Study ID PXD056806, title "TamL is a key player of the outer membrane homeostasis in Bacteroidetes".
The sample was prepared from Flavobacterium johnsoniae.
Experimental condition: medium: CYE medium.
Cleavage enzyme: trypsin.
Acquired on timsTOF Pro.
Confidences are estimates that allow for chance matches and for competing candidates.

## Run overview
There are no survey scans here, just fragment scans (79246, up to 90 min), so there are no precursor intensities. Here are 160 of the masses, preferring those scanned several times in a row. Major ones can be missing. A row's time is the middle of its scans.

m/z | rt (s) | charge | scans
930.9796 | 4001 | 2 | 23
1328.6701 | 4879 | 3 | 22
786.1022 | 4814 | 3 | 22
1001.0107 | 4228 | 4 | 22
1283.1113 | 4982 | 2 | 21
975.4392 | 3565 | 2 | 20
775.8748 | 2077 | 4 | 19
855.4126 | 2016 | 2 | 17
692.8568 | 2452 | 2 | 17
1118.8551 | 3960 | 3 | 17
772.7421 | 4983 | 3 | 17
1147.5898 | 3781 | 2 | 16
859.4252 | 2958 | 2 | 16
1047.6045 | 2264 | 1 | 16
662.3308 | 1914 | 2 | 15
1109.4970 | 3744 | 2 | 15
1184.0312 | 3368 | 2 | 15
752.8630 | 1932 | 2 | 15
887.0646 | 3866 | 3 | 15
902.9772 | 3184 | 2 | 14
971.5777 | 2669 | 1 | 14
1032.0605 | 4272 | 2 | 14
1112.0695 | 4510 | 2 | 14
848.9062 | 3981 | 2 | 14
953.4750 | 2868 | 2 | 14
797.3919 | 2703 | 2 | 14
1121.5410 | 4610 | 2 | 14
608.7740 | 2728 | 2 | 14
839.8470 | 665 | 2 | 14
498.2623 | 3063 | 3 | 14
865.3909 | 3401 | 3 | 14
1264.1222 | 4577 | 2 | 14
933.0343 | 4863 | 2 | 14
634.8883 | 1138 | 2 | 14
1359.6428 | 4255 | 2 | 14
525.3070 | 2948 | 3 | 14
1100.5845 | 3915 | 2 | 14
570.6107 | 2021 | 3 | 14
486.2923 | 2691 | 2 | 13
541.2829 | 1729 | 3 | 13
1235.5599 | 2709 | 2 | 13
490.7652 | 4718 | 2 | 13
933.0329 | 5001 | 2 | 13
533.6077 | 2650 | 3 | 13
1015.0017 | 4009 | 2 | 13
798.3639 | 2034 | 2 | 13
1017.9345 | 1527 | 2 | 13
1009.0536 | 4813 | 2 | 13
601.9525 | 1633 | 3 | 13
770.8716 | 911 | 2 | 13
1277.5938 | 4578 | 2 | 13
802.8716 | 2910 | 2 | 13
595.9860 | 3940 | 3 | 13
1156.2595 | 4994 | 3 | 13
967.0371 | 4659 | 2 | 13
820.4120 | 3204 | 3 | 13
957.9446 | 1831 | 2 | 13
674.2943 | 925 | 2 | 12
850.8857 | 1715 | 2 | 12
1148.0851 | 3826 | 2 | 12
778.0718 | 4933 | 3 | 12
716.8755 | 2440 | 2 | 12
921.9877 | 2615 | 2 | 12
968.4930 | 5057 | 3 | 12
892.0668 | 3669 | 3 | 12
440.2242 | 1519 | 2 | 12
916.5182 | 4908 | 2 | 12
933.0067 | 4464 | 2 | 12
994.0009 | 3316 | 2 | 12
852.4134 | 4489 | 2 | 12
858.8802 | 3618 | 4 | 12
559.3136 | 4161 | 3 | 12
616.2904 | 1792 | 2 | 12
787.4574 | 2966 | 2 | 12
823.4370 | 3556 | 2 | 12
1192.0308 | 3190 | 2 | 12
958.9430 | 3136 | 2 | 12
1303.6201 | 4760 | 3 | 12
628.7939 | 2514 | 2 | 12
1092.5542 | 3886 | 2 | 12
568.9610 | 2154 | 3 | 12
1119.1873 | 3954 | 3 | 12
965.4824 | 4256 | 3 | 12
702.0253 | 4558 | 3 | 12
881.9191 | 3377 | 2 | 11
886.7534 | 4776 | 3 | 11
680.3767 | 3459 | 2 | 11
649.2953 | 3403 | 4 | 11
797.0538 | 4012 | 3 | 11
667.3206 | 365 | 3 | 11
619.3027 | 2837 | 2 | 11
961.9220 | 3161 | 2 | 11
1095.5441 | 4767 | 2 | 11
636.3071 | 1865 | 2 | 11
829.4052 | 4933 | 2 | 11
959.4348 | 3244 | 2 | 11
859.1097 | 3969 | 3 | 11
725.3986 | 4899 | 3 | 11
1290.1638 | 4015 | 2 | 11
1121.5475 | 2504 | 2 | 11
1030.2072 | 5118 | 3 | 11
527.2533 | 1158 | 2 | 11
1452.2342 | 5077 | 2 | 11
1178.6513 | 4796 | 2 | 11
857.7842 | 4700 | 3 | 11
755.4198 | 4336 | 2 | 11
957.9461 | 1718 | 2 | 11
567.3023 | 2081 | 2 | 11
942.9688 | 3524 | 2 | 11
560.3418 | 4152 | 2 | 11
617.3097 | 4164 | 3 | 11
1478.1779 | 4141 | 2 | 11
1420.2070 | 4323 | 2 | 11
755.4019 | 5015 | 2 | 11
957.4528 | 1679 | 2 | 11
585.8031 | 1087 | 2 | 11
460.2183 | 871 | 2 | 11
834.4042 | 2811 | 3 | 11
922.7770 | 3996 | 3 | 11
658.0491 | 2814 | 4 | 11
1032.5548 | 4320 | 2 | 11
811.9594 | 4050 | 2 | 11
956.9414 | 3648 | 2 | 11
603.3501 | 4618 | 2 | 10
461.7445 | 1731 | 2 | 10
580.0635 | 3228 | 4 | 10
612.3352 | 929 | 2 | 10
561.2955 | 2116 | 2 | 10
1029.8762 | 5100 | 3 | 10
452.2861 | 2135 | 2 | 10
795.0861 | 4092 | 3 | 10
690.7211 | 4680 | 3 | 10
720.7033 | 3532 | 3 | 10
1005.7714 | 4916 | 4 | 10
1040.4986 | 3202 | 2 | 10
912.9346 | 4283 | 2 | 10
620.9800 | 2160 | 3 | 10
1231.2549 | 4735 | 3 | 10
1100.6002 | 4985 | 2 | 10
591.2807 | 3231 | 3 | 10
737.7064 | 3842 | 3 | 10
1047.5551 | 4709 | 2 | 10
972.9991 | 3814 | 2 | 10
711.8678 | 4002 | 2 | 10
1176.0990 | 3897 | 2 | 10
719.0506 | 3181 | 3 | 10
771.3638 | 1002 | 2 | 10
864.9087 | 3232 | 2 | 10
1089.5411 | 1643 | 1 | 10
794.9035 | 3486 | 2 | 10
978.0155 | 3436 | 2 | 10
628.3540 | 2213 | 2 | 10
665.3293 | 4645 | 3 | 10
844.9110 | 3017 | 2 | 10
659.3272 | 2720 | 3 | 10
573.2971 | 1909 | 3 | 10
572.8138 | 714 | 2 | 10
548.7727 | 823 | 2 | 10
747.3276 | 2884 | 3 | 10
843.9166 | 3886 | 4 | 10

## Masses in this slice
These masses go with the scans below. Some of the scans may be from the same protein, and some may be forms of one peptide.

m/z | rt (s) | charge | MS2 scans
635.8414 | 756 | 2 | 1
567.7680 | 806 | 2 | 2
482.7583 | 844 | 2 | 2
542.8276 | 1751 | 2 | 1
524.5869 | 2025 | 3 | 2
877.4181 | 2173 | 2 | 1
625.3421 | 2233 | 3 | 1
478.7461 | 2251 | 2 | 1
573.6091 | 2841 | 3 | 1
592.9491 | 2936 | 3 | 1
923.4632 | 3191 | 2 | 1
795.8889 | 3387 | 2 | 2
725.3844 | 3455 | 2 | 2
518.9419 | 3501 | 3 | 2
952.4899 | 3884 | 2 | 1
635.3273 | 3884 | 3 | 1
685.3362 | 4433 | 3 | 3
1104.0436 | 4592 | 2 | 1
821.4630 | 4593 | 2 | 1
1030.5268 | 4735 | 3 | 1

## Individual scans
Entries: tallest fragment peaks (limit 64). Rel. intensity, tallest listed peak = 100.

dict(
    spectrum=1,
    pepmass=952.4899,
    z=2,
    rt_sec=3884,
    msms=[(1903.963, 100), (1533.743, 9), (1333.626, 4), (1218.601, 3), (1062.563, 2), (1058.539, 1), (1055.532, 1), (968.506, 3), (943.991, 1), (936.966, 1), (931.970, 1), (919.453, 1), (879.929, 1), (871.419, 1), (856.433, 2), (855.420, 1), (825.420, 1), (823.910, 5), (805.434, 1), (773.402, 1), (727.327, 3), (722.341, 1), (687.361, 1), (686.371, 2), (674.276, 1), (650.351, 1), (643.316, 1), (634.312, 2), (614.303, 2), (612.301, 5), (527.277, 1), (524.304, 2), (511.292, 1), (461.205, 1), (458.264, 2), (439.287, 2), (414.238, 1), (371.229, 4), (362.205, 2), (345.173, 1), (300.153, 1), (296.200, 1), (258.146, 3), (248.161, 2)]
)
Peak annotations:
y2: 248.161
y3: 362.205
y5: 612.301
y6: 727.327
y7: 855.420
y8: 968.506
y9: 1055.532
y10: 1218.601
y11: 1333.626
y13: 1533.743
y14++: 823.910
b3: 258.146
b4: 371.229
b5: 458.264
b7: 686.371
y3-NH3: 345.173
precursor: 1903.963
Call: SGLISLDYSIKDYSNTK, 99%

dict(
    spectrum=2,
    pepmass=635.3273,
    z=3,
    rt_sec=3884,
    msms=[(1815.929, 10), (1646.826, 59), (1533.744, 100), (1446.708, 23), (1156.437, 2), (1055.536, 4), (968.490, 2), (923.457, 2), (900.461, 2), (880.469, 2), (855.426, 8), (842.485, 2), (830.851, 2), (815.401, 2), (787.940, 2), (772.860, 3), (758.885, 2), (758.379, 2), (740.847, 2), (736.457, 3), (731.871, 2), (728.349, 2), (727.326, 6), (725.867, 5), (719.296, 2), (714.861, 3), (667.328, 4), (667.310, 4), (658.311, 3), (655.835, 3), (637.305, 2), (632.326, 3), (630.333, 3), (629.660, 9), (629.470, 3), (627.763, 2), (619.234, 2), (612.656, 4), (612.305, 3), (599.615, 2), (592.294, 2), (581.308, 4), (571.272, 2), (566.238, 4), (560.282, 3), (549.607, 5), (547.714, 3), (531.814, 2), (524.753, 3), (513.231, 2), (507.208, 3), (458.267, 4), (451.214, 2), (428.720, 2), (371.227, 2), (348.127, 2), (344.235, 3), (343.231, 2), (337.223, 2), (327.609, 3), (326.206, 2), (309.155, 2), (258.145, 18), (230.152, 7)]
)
The same neutral mass as scan 1, in a different charge state and at about the same time. The peaks in common include that scan's b4, b5, y5, y6, y7, y8, y9 and y13.
Peak annotations:
y5: 612.305
y6: 727.326
y7: 855.426
y8: 968.490
y9: 1055.536
y11++: 667.310
y12: 1446.708
y13: 1533.744
y14: 1646.826
y15++: 880.469
b3: 258.145
b4: 371.227
b5: 458.267
y11-H2O++: 658.311
y12-H2O++: 714.861
y13-H2O++: 758.379
y14-NH3++: 815.401
y16-NH3++: 900.461
a3: 230.152
a4: 343.231
precursor-NH3+++: 629.660
y13-H2O++ M+1: 758.885
Call: SGLISLDYSIKDYSNTK, 99%

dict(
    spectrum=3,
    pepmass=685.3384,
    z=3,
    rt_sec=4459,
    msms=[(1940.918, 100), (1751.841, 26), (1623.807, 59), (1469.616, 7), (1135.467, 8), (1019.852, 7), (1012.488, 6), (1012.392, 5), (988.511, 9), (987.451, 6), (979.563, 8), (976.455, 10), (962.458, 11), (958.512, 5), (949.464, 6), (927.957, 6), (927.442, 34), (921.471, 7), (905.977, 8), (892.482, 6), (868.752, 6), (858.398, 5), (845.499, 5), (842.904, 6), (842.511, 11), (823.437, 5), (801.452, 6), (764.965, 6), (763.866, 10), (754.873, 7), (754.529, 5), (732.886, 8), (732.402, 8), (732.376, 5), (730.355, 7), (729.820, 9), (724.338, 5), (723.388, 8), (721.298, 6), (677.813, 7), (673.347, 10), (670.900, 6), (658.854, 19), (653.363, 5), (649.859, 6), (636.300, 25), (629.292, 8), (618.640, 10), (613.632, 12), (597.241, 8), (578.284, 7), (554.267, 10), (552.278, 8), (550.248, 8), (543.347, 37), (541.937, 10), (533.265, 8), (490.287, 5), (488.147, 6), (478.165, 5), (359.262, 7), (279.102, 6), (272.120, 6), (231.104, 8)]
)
Peak annotations:
y3: 359.262
y5: 543.347
y7: 842.511
y8: 979.563
y8++: 490.287
y11++: 658.854
y12++: 732.376
y13: 1623.807
y15++: 927.442
y16: 1940.918
y11-H2O++: 649.859
y12-H2O++: 723.388
y16-NH3++: 962.458
Call: ISTEC[+57.0215]FSSYHWLPSVLK, 99%

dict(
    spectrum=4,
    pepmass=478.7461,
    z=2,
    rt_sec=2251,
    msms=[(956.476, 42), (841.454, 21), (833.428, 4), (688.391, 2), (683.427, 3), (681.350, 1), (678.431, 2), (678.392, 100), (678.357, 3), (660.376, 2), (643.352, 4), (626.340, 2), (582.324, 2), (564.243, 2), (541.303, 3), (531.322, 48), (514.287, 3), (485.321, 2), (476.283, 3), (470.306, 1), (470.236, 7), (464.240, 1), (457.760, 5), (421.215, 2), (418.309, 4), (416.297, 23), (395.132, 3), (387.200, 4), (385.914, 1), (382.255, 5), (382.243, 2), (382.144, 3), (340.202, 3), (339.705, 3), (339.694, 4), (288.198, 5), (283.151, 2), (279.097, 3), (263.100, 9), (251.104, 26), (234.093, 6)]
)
Peak annotations:
y2: 288.198
y3: 416.297
y4: 531.322
y5: 678.392
y6: 841.454
b2: 279.097
y5-H2O: 660.376
a2: 251.104
precursor-NH3++: 470.236
precursor: 956.476
internal FD: 263.100
Call: DYFDKLR, 99%

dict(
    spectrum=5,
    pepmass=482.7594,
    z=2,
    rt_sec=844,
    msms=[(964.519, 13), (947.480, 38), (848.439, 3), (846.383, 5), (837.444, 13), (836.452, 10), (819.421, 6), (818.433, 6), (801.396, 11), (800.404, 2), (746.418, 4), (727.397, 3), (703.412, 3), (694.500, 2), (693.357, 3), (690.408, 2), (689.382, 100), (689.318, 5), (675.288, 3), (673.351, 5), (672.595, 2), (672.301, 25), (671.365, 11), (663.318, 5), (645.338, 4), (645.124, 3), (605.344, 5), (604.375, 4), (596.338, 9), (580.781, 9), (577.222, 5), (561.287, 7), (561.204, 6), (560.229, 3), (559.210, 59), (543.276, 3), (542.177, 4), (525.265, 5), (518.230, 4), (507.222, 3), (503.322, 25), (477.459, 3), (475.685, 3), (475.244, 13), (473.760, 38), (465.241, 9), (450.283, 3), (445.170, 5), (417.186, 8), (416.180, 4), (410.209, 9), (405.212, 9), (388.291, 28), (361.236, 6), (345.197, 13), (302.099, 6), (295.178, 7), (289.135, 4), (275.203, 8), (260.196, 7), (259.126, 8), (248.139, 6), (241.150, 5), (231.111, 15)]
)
Peak annotations:
y2: 275.203
y3: 388.291
y4: 503.322
y6: 689.382
y6++: 345.197
y7: 836.452
b5: 577.222
y6-H2O: 671.365
y7-H2O: 818.433
y7-NH3: 819.421
y7-NH3++: 410.209
b4-NH3: 445.170
b5-H2O: 559.210
b6-H2O: 672.301
b7-H2O: 800.404
a2: 248.139
precursor-H2O++: 473.760
internal GED: 302.099
Call: QFGEDLKK, 99%

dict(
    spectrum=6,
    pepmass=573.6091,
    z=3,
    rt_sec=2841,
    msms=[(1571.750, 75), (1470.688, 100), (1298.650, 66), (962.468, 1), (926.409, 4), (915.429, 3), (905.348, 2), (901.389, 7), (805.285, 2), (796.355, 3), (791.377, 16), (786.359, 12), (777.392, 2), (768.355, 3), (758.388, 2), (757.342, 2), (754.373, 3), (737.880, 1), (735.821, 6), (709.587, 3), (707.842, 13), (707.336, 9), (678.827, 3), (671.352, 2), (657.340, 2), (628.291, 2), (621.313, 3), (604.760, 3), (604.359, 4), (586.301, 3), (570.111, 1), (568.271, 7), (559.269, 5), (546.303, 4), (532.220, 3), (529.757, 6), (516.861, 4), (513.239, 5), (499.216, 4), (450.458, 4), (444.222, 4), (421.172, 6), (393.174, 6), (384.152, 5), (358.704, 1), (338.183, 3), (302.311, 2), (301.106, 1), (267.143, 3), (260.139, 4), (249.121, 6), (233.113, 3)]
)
Peak annotations:
y2: 338.183
y5: 657.340
y7: 901.389
y10++: 621.313
y11: 1298.650
y12++: 707.336
y13: 1470.688
y14: 1571.750
b2: 249.121
b4: 421.172
y6-H2O: 768.355
b9-H2O: 915.429
a4: 393.174
internal GYY: 384.152
y12++ M+1: 707.842
Call: FTGDGALRDEVGYYR, 99%

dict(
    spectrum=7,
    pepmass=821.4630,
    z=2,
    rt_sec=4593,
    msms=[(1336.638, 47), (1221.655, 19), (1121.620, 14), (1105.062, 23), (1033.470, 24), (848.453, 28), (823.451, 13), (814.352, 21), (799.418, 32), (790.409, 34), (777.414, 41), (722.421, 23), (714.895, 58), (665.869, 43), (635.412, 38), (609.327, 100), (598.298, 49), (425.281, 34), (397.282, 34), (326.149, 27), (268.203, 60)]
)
Peak annotations:
y7: 777.414
y11++: 609.327
y12++: 665.869
b4: 425.281
b6: 635.412
a4: 397.282
Call: ITPLPLTEASLEMVK, 90%

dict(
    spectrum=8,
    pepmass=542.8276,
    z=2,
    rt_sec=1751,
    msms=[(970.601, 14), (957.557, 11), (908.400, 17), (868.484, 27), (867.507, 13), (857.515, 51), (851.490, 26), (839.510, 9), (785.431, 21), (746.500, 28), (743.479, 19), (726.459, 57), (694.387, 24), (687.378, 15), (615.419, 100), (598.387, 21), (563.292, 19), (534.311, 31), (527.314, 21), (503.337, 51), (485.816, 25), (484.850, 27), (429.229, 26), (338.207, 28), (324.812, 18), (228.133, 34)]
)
Peak annotations:
y5: 615.419
y6: 743.479
y7: 857.515
y8: 970.601
b2: 228.133
y5-NH3: 598.387
y6-NH3: 726.459
precursor-NH3++: 534.311
Call: NLNQLLNKK, 99%

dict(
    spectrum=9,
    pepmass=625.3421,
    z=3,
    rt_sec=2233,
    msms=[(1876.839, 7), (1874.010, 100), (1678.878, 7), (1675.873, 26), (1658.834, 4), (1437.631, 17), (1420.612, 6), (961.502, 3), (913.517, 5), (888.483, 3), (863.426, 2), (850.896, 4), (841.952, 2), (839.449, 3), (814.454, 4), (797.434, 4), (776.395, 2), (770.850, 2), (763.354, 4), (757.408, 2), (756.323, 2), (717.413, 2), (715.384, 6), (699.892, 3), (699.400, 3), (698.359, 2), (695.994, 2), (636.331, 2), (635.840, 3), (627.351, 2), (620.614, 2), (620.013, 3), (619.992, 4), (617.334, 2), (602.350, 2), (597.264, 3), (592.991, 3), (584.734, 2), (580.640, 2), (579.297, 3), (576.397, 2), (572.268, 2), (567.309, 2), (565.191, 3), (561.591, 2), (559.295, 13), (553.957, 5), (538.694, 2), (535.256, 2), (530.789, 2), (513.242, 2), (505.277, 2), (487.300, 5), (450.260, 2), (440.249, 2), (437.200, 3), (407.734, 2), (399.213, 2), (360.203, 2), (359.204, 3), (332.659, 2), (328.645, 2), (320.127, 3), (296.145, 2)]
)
Peak annotations:
y3: 359.204
y4: 487.300
y6: 715.384
y7: 814.454
y7++: 407.734
y8: 913.517
y10++: 579.297
y11++: 635.840
y12++: 699.892
y14: 1675.873
y14+++: 559.295
b8: 961.502
b9++: 530.789
y6-NH3: 698.359
y7-NH3: 797.434
y7-NH3++: 399.213
y14-NH3: 1658.834
b15-NH3++: 841.952
precursor: 1874.010
internal VYNK: 505.277
Call: VVYNKIEDVVNNKPSR, 99%

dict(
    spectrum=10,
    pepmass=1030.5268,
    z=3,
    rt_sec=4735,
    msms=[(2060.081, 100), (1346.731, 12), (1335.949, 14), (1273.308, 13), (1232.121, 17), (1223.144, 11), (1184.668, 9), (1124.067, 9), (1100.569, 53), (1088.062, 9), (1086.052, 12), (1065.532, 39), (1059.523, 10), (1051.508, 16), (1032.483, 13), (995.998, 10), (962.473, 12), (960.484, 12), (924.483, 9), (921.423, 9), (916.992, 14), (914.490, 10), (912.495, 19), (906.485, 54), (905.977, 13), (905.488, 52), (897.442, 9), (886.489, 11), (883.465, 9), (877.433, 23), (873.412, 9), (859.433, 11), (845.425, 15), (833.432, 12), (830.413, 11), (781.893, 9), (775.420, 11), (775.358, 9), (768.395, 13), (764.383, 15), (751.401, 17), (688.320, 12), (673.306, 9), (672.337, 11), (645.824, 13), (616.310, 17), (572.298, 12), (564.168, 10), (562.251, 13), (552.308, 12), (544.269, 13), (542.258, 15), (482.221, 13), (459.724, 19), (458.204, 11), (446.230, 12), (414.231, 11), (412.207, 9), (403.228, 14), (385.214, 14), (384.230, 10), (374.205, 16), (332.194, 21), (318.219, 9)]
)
Peak annotations:
y4: 332.194
y5: 446.230
y13: 1100.569
y14++: 616.310
y24++: 1088.062
b6: 673.306
b7-H2O: 768.395
b8-H2O: 897.442
Call: TLSEQNIELVYGGANVGLMGAVADGALNAGGK, 60%; something unlisted, 40%

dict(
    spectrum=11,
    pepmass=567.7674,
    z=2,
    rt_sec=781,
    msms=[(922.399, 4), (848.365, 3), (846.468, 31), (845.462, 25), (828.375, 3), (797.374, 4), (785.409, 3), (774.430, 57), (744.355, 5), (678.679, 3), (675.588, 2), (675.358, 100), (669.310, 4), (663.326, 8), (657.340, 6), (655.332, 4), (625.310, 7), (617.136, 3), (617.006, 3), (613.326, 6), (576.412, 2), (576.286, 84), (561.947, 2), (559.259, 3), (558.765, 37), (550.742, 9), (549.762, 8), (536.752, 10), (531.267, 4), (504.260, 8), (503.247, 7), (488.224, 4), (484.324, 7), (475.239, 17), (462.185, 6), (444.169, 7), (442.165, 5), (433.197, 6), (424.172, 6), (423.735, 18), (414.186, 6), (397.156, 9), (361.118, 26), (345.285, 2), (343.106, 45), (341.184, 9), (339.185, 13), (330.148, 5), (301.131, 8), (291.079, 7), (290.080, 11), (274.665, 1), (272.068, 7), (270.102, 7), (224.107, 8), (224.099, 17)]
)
Peak annotations:
y3: 475.239
y4: 576.286
y5: 675.358
y6: 774.430
y7: 845.462
y8++: 503.247
b2: 290.080
b3: 361.118
b5: 559.259
b7: 797.374
y5-H2O: 657.340
b2-H2O: 272.068
b3-H2O: 343.106
precursor-H2O++: 558.765
internal HY: 301.131
Call: EC[+57.0215]AVVTHYR, 90%

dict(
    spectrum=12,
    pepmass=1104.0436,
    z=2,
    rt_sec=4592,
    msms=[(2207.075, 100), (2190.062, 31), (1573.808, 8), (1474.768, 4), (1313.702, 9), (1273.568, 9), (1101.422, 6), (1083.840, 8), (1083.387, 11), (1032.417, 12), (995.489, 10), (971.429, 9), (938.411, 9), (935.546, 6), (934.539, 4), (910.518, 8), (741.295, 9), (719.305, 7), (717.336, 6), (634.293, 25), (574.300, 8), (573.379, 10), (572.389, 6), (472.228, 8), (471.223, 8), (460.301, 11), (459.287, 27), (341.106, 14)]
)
Peak annotations:
y5: 459.287
y6: 572.389
y9: 934.539
y15: 1573.808
b4: 471.223
b5: 634.293
b11: 1273.568
b3-NH3: 341.106
b6-H2O: 717.336
b8-NH3: 938.411
Call: NNELYTYGNGFSFQLGAIAK, 60%; something unlisted, 40%

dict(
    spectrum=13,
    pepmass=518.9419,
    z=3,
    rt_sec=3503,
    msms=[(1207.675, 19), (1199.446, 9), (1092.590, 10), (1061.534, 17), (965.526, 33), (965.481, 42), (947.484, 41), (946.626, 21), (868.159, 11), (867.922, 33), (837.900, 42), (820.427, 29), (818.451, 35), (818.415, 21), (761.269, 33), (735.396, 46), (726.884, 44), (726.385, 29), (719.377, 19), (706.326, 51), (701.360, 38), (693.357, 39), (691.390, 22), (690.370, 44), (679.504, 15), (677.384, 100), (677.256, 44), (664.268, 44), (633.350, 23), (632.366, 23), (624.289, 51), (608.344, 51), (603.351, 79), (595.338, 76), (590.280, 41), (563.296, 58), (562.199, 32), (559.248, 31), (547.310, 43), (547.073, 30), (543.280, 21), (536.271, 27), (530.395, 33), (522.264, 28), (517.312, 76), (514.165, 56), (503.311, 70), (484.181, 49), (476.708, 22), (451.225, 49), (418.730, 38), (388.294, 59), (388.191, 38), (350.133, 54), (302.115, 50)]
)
Peak annotations:
y3: 388.294
y4: 503.311
y5: 632.366
y7++: 418.730
y9: 1092.590
y10++: 603.351
b3: 350.133
b6: 719.377
y7-H2O: 818.451
y8-NH3: 947.484
b6-H2O: 701.360
internal FLKQ: 517.312
Call: SDFLKQFGEDLKK, 99%

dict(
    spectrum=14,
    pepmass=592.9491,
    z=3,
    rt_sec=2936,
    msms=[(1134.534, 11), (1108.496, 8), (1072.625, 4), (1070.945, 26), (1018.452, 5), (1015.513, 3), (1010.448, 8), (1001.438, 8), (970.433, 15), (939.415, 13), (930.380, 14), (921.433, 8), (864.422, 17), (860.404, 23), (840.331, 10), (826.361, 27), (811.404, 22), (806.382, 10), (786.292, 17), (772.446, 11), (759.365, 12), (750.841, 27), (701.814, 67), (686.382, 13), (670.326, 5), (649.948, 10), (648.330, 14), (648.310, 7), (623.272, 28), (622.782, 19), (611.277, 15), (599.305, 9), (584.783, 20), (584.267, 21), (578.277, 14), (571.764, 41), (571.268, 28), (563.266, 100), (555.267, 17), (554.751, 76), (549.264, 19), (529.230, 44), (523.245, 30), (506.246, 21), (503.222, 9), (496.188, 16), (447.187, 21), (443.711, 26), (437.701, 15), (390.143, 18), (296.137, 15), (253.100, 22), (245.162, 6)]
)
Peak annotations:
y4: 506.246
y6: 648.330
y8: 806.382
y9: 921.433
y11++: 622.782
y13++: 701.814
y16++: 860.404
b7: 670.326
b10-H2O: 1010.448
Call: GGFISAHWDGTAATEEK, 90%

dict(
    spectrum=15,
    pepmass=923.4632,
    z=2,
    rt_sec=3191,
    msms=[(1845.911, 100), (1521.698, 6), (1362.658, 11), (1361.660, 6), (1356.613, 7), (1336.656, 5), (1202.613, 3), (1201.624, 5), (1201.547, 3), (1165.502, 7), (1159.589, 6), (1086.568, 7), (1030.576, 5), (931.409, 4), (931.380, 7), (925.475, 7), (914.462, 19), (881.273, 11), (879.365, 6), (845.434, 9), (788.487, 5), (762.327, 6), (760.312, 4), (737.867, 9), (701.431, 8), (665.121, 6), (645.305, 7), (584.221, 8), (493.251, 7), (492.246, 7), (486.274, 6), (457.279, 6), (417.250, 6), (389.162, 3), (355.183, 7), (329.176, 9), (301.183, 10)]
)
Peak annotations:
y3: 417.250
b8: 914.462
b11: 1201.547
precursor: 1845.911
Call: DDSKDKPKTADVELER, 55%; something unlisted, 45%

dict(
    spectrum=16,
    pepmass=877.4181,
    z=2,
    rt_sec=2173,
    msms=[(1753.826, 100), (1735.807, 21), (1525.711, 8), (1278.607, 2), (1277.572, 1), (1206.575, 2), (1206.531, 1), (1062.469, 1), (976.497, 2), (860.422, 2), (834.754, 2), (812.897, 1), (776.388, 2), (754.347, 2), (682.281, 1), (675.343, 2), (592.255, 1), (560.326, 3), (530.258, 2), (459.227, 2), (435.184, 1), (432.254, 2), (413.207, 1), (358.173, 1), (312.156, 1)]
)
Peak annotations:
y3: 432.254
y4: 560.326
y5: 675.343
y6: 776.388
y8: 976.497
y10: 1206.575
y11: 1277.572
y13: 1525.711
y14++: 812.897
y13-H2O++: 754.347
b3-H2O: 312.156
b4-H2O: 459.227
b5-H2O: 530.258
precursor: 1753.826
Call: EVTFADDSITDQKER, 99%

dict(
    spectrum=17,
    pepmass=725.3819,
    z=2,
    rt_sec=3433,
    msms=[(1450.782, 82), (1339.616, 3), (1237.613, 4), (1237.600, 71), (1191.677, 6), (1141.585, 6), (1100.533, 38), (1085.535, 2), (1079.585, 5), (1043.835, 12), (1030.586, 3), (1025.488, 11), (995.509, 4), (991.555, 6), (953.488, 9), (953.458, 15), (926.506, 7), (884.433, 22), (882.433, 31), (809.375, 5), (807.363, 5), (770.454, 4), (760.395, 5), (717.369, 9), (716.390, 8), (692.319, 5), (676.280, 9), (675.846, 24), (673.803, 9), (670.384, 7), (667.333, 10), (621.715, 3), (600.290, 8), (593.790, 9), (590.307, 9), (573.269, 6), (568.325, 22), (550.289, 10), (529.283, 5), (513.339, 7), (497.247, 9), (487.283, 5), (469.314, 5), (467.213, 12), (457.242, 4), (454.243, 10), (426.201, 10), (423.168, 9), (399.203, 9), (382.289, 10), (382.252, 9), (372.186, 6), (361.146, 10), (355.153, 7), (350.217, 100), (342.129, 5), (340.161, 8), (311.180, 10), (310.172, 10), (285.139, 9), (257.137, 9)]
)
Peak annotations:
y2: 310.172
y3: 457.242
y7: 882.433
y8: 953.458
y9: 1100.533
y10: 1237.600
y11++: 675.846
b3: 350.217
b5: 568.325
y11-NH3++: 667.333
internal PEQAF: 573.269
Call: VLHFAPEQAFYK, 99%

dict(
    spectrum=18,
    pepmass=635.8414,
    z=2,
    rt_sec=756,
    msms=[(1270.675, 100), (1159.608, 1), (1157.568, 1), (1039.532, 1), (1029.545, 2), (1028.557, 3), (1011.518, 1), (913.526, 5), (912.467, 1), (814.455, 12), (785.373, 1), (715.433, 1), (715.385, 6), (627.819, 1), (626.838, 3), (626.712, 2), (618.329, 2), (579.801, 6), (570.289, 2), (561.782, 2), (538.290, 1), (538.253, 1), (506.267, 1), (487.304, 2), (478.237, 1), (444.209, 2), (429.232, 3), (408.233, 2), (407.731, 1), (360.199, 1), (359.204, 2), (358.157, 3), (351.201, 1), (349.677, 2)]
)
Compared with scan 9, the neutral mass is about 603.34 Da lighter. Shared peaks include that scan's y3, y4, y6, y7, y7++ and y8. Moved by the same mass: that scan's b8 to 358.157 (b3 here).
Peak annotations:
y3: 359.204
y4: 487.304
y6: 715.385
y7: 814.455
y7++: 407.731
y8: 913.526
y9: 1028.557
y10: 1157.568
b3: 358.157
b8: 912.467
y6-NH3++: 349.677
y9-NH3: 1011.518
y9-NH3++: 506.267
y10-H2O++: 570.289
b5-H2O: 538.290
precursor-H2O++: 626.838
precursor: 1270.675
Call: IEDVVNNKPSR, 99%

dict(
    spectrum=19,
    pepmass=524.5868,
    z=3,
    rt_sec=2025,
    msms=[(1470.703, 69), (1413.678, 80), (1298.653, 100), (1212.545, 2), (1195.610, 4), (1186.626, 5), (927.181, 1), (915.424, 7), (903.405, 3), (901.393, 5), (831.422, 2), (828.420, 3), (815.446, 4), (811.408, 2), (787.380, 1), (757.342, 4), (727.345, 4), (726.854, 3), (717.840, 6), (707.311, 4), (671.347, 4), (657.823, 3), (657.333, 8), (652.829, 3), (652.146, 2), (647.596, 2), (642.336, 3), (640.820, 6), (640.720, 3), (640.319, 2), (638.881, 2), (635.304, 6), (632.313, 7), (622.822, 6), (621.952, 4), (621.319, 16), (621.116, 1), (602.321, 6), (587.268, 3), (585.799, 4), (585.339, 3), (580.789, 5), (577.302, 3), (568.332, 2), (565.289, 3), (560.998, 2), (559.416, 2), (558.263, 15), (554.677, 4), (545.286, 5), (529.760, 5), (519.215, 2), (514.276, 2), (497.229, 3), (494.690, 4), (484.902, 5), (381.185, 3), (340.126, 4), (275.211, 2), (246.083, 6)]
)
Relative to scan 6, the neutral mass is about 147.07 Da lighter. The peaks in common include that scan's y5, y7, y10++, y11 and y13.
Peak annotations:
y4: 558.263
y5: 657.333
y7: 901.393
y9++: 585.799
y10++: 621.319
y11: 1298.653
y12: 1413.678
y13: 1470.703
b7: 671.347
b9: 915.424
y5-NH3: 640.319
y11-H2O++: 640.820
y13-H2O++: 726.854
y13-NH3++: 727.345
b6-H2O: 497.229
Call: TGDGALRDEVGYYR, 99%

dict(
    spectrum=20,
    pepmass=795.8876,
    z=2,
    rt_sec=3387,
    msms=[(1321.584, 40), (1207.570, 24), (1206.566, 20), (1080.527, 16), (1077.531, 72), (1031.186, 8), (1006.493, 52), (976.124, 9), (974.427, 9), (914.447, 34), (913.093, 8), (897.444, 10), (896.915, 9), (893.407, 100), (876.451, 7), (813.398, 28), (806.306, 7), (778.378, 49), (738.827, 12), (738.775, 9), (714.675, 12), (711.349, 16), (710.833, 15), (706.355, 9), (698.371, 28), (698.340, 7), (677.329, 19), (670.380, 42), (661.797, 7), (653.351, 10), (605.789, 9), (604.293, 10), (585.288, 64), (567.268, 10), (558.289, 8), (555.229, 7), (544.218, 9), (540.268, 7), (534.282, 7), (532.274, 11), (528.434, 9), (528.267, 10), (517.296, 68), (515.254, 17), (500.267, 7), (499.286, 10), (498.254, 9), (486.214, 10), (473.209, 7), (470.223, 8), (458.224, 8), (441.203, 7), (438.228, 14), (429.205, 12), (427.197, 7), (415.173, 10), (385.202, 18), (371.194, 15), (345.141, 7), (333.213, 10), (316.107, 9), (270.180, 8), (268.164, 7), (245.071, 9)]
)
Peak annotations:
y3: 333.213
y5: 517.296
y6: 677.329
y7: 778.378
y8: 893.407
y9: 1006.493
y10: 1077.531
y11: 1206.566
y12: 1321.584
y13++: 710.833
b3: 270.180
b4: 385.202
b6: 585.288
b7: 698.371
b8: 813.398
b9: 914.447
y5-H2O: 499.286
y5-NH3: 500.267
a7: 670.380
internal PSVS: 371.194
y11 M+1: 1207.570
Call: GIVDEALDTC[+57.0215]PSVSK, 99%

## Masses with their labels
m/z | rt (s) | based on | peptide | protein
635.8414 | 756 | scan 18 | IEDVVNNKPSR | Uncharacterized protein (A5FM81)
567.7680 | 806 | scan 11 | EC[+57.0215]AVVTHYR | proS
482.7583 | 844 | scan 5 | QFGEDLKK | Roadblock/LAMTOR2 domain-containing protein (A0A1M5MZM2)
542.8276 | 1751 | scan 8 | NLNQLLNKK | Uncharacterized protein (A5FM81)
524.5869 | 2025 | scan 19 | TGDGALRDEVGYYR | Acetate--CoA ligase (A5FFY2)
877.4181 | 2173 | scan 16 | EVTFADDSITDQKER | Methyltransferase domain-containing protein (A0A1M6RNV2)
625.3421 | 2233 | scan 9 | VVYNKIEDVVNNKPSR | Uncharacterized protein (A5FM81)
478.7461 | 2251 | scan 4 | DYFDKLR | Methyltransferase domain-containing protein (A0A1M6RNV2)
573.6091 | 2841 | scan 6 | FTGDGALRDEVGYYR | Acetate--CoA ligase (A5FFY2)
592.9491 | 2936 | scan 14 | GGFISAHWDGTAATEEK | proS
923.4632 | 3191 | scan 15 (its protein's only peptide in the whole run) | DDSKDKPKTADVELER (uncertain) | DUF748 domain-containing protein (A0A1J7BXH7), if the peptide is right (rests on one peptide)
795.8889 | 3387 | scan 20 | GIVDEALDTC[+57.0215]PSVSK | Acetate--CoA ligase (A5FFY2)
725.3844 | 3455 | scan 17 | VLHFAPEQAFYK | Methyltransferase domain-containing protein (A0A1M6RNV2)
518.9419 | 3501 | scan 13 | SDFLKQFGEDLKK | Roadblock/LAMTOR2 domain-containing protein (A0A1M5MZM2)
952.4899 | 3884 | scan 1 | SGLISLDYSIKDYSNTK | Membrane protein involved in aromatic hydrocarbon degradation (A5FA29)
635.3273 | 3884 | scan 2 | SGLISLDYSIKDYSNTK | Membrane protein involved in aromatic hydrocarbon degradation (A5FA29)
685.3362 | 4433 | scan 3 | ISTEC[+57.0215]FSSYHWLPSVLK | LysR family transcriptional regulator, regulator for metE and metH (A0A1M5RAV1)
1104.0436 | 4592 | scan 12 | NNELYTYGNGFSFQLGAIAK (uncertain) | Membrane protein involved in aromatic hydrocarbon degradation (A5FA29), if the peptide is right
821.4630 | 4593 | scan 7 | ITPLPLTEASLEMVK | LysR family transcriptional regulator, regulator for metE and metH (A0A1M5RAV1)
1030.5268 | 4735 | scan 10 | TLSEQNIELVYGGANVGLMGAVADGALNAGGK (uncertain) | Cytokinin riboside 5'-monophosphate phosphoribohydrolase (A5FAR5), if the peptide is right

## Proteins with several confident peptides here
- Scans 3 and 7: 2 peptides of LysR family transcriptional regulator, regulator for metE and metH (SAMN05444388_10868, A0A1M5RAV1). These scans cover residues 95-111 and 218-232 of its 299 residues.
- Scans 4, 16 and 17: 3 peptides of Methyltransferase domain-containing protein (SAMN05444388_101144, A0A1M6RNV2). These scans cover residues 92-103, 182-196 and 212-218 of its 257 residues.
- Scans 5 and 13: 2 peptides of Roadblock/LAMTOR2 domain-containing protein (SAMN05444388_104369, A0A1M5MZM2). These scans cover residues 2-14 of its 125 residues.
- Scans 6, 19 and 20: 3 peptides of Acetate--CoA ligase (Fjoh_2859, A5FFY2). These scans cover residues 188-202 and 484-498 of its 636 residues.
- Scans 8, 9 and 18: 3 peptides of Uncharacterized protein (Fjoh_0657, A5FM81). These scans cover residues 74-89 and 305-313 of its 316 residues.
- Scans 11 and 14: 2 peptides of Proline--tRNA ligase (proS, A5FA31). These scans cover residues 88-96 and 436-452 of its 492 residues.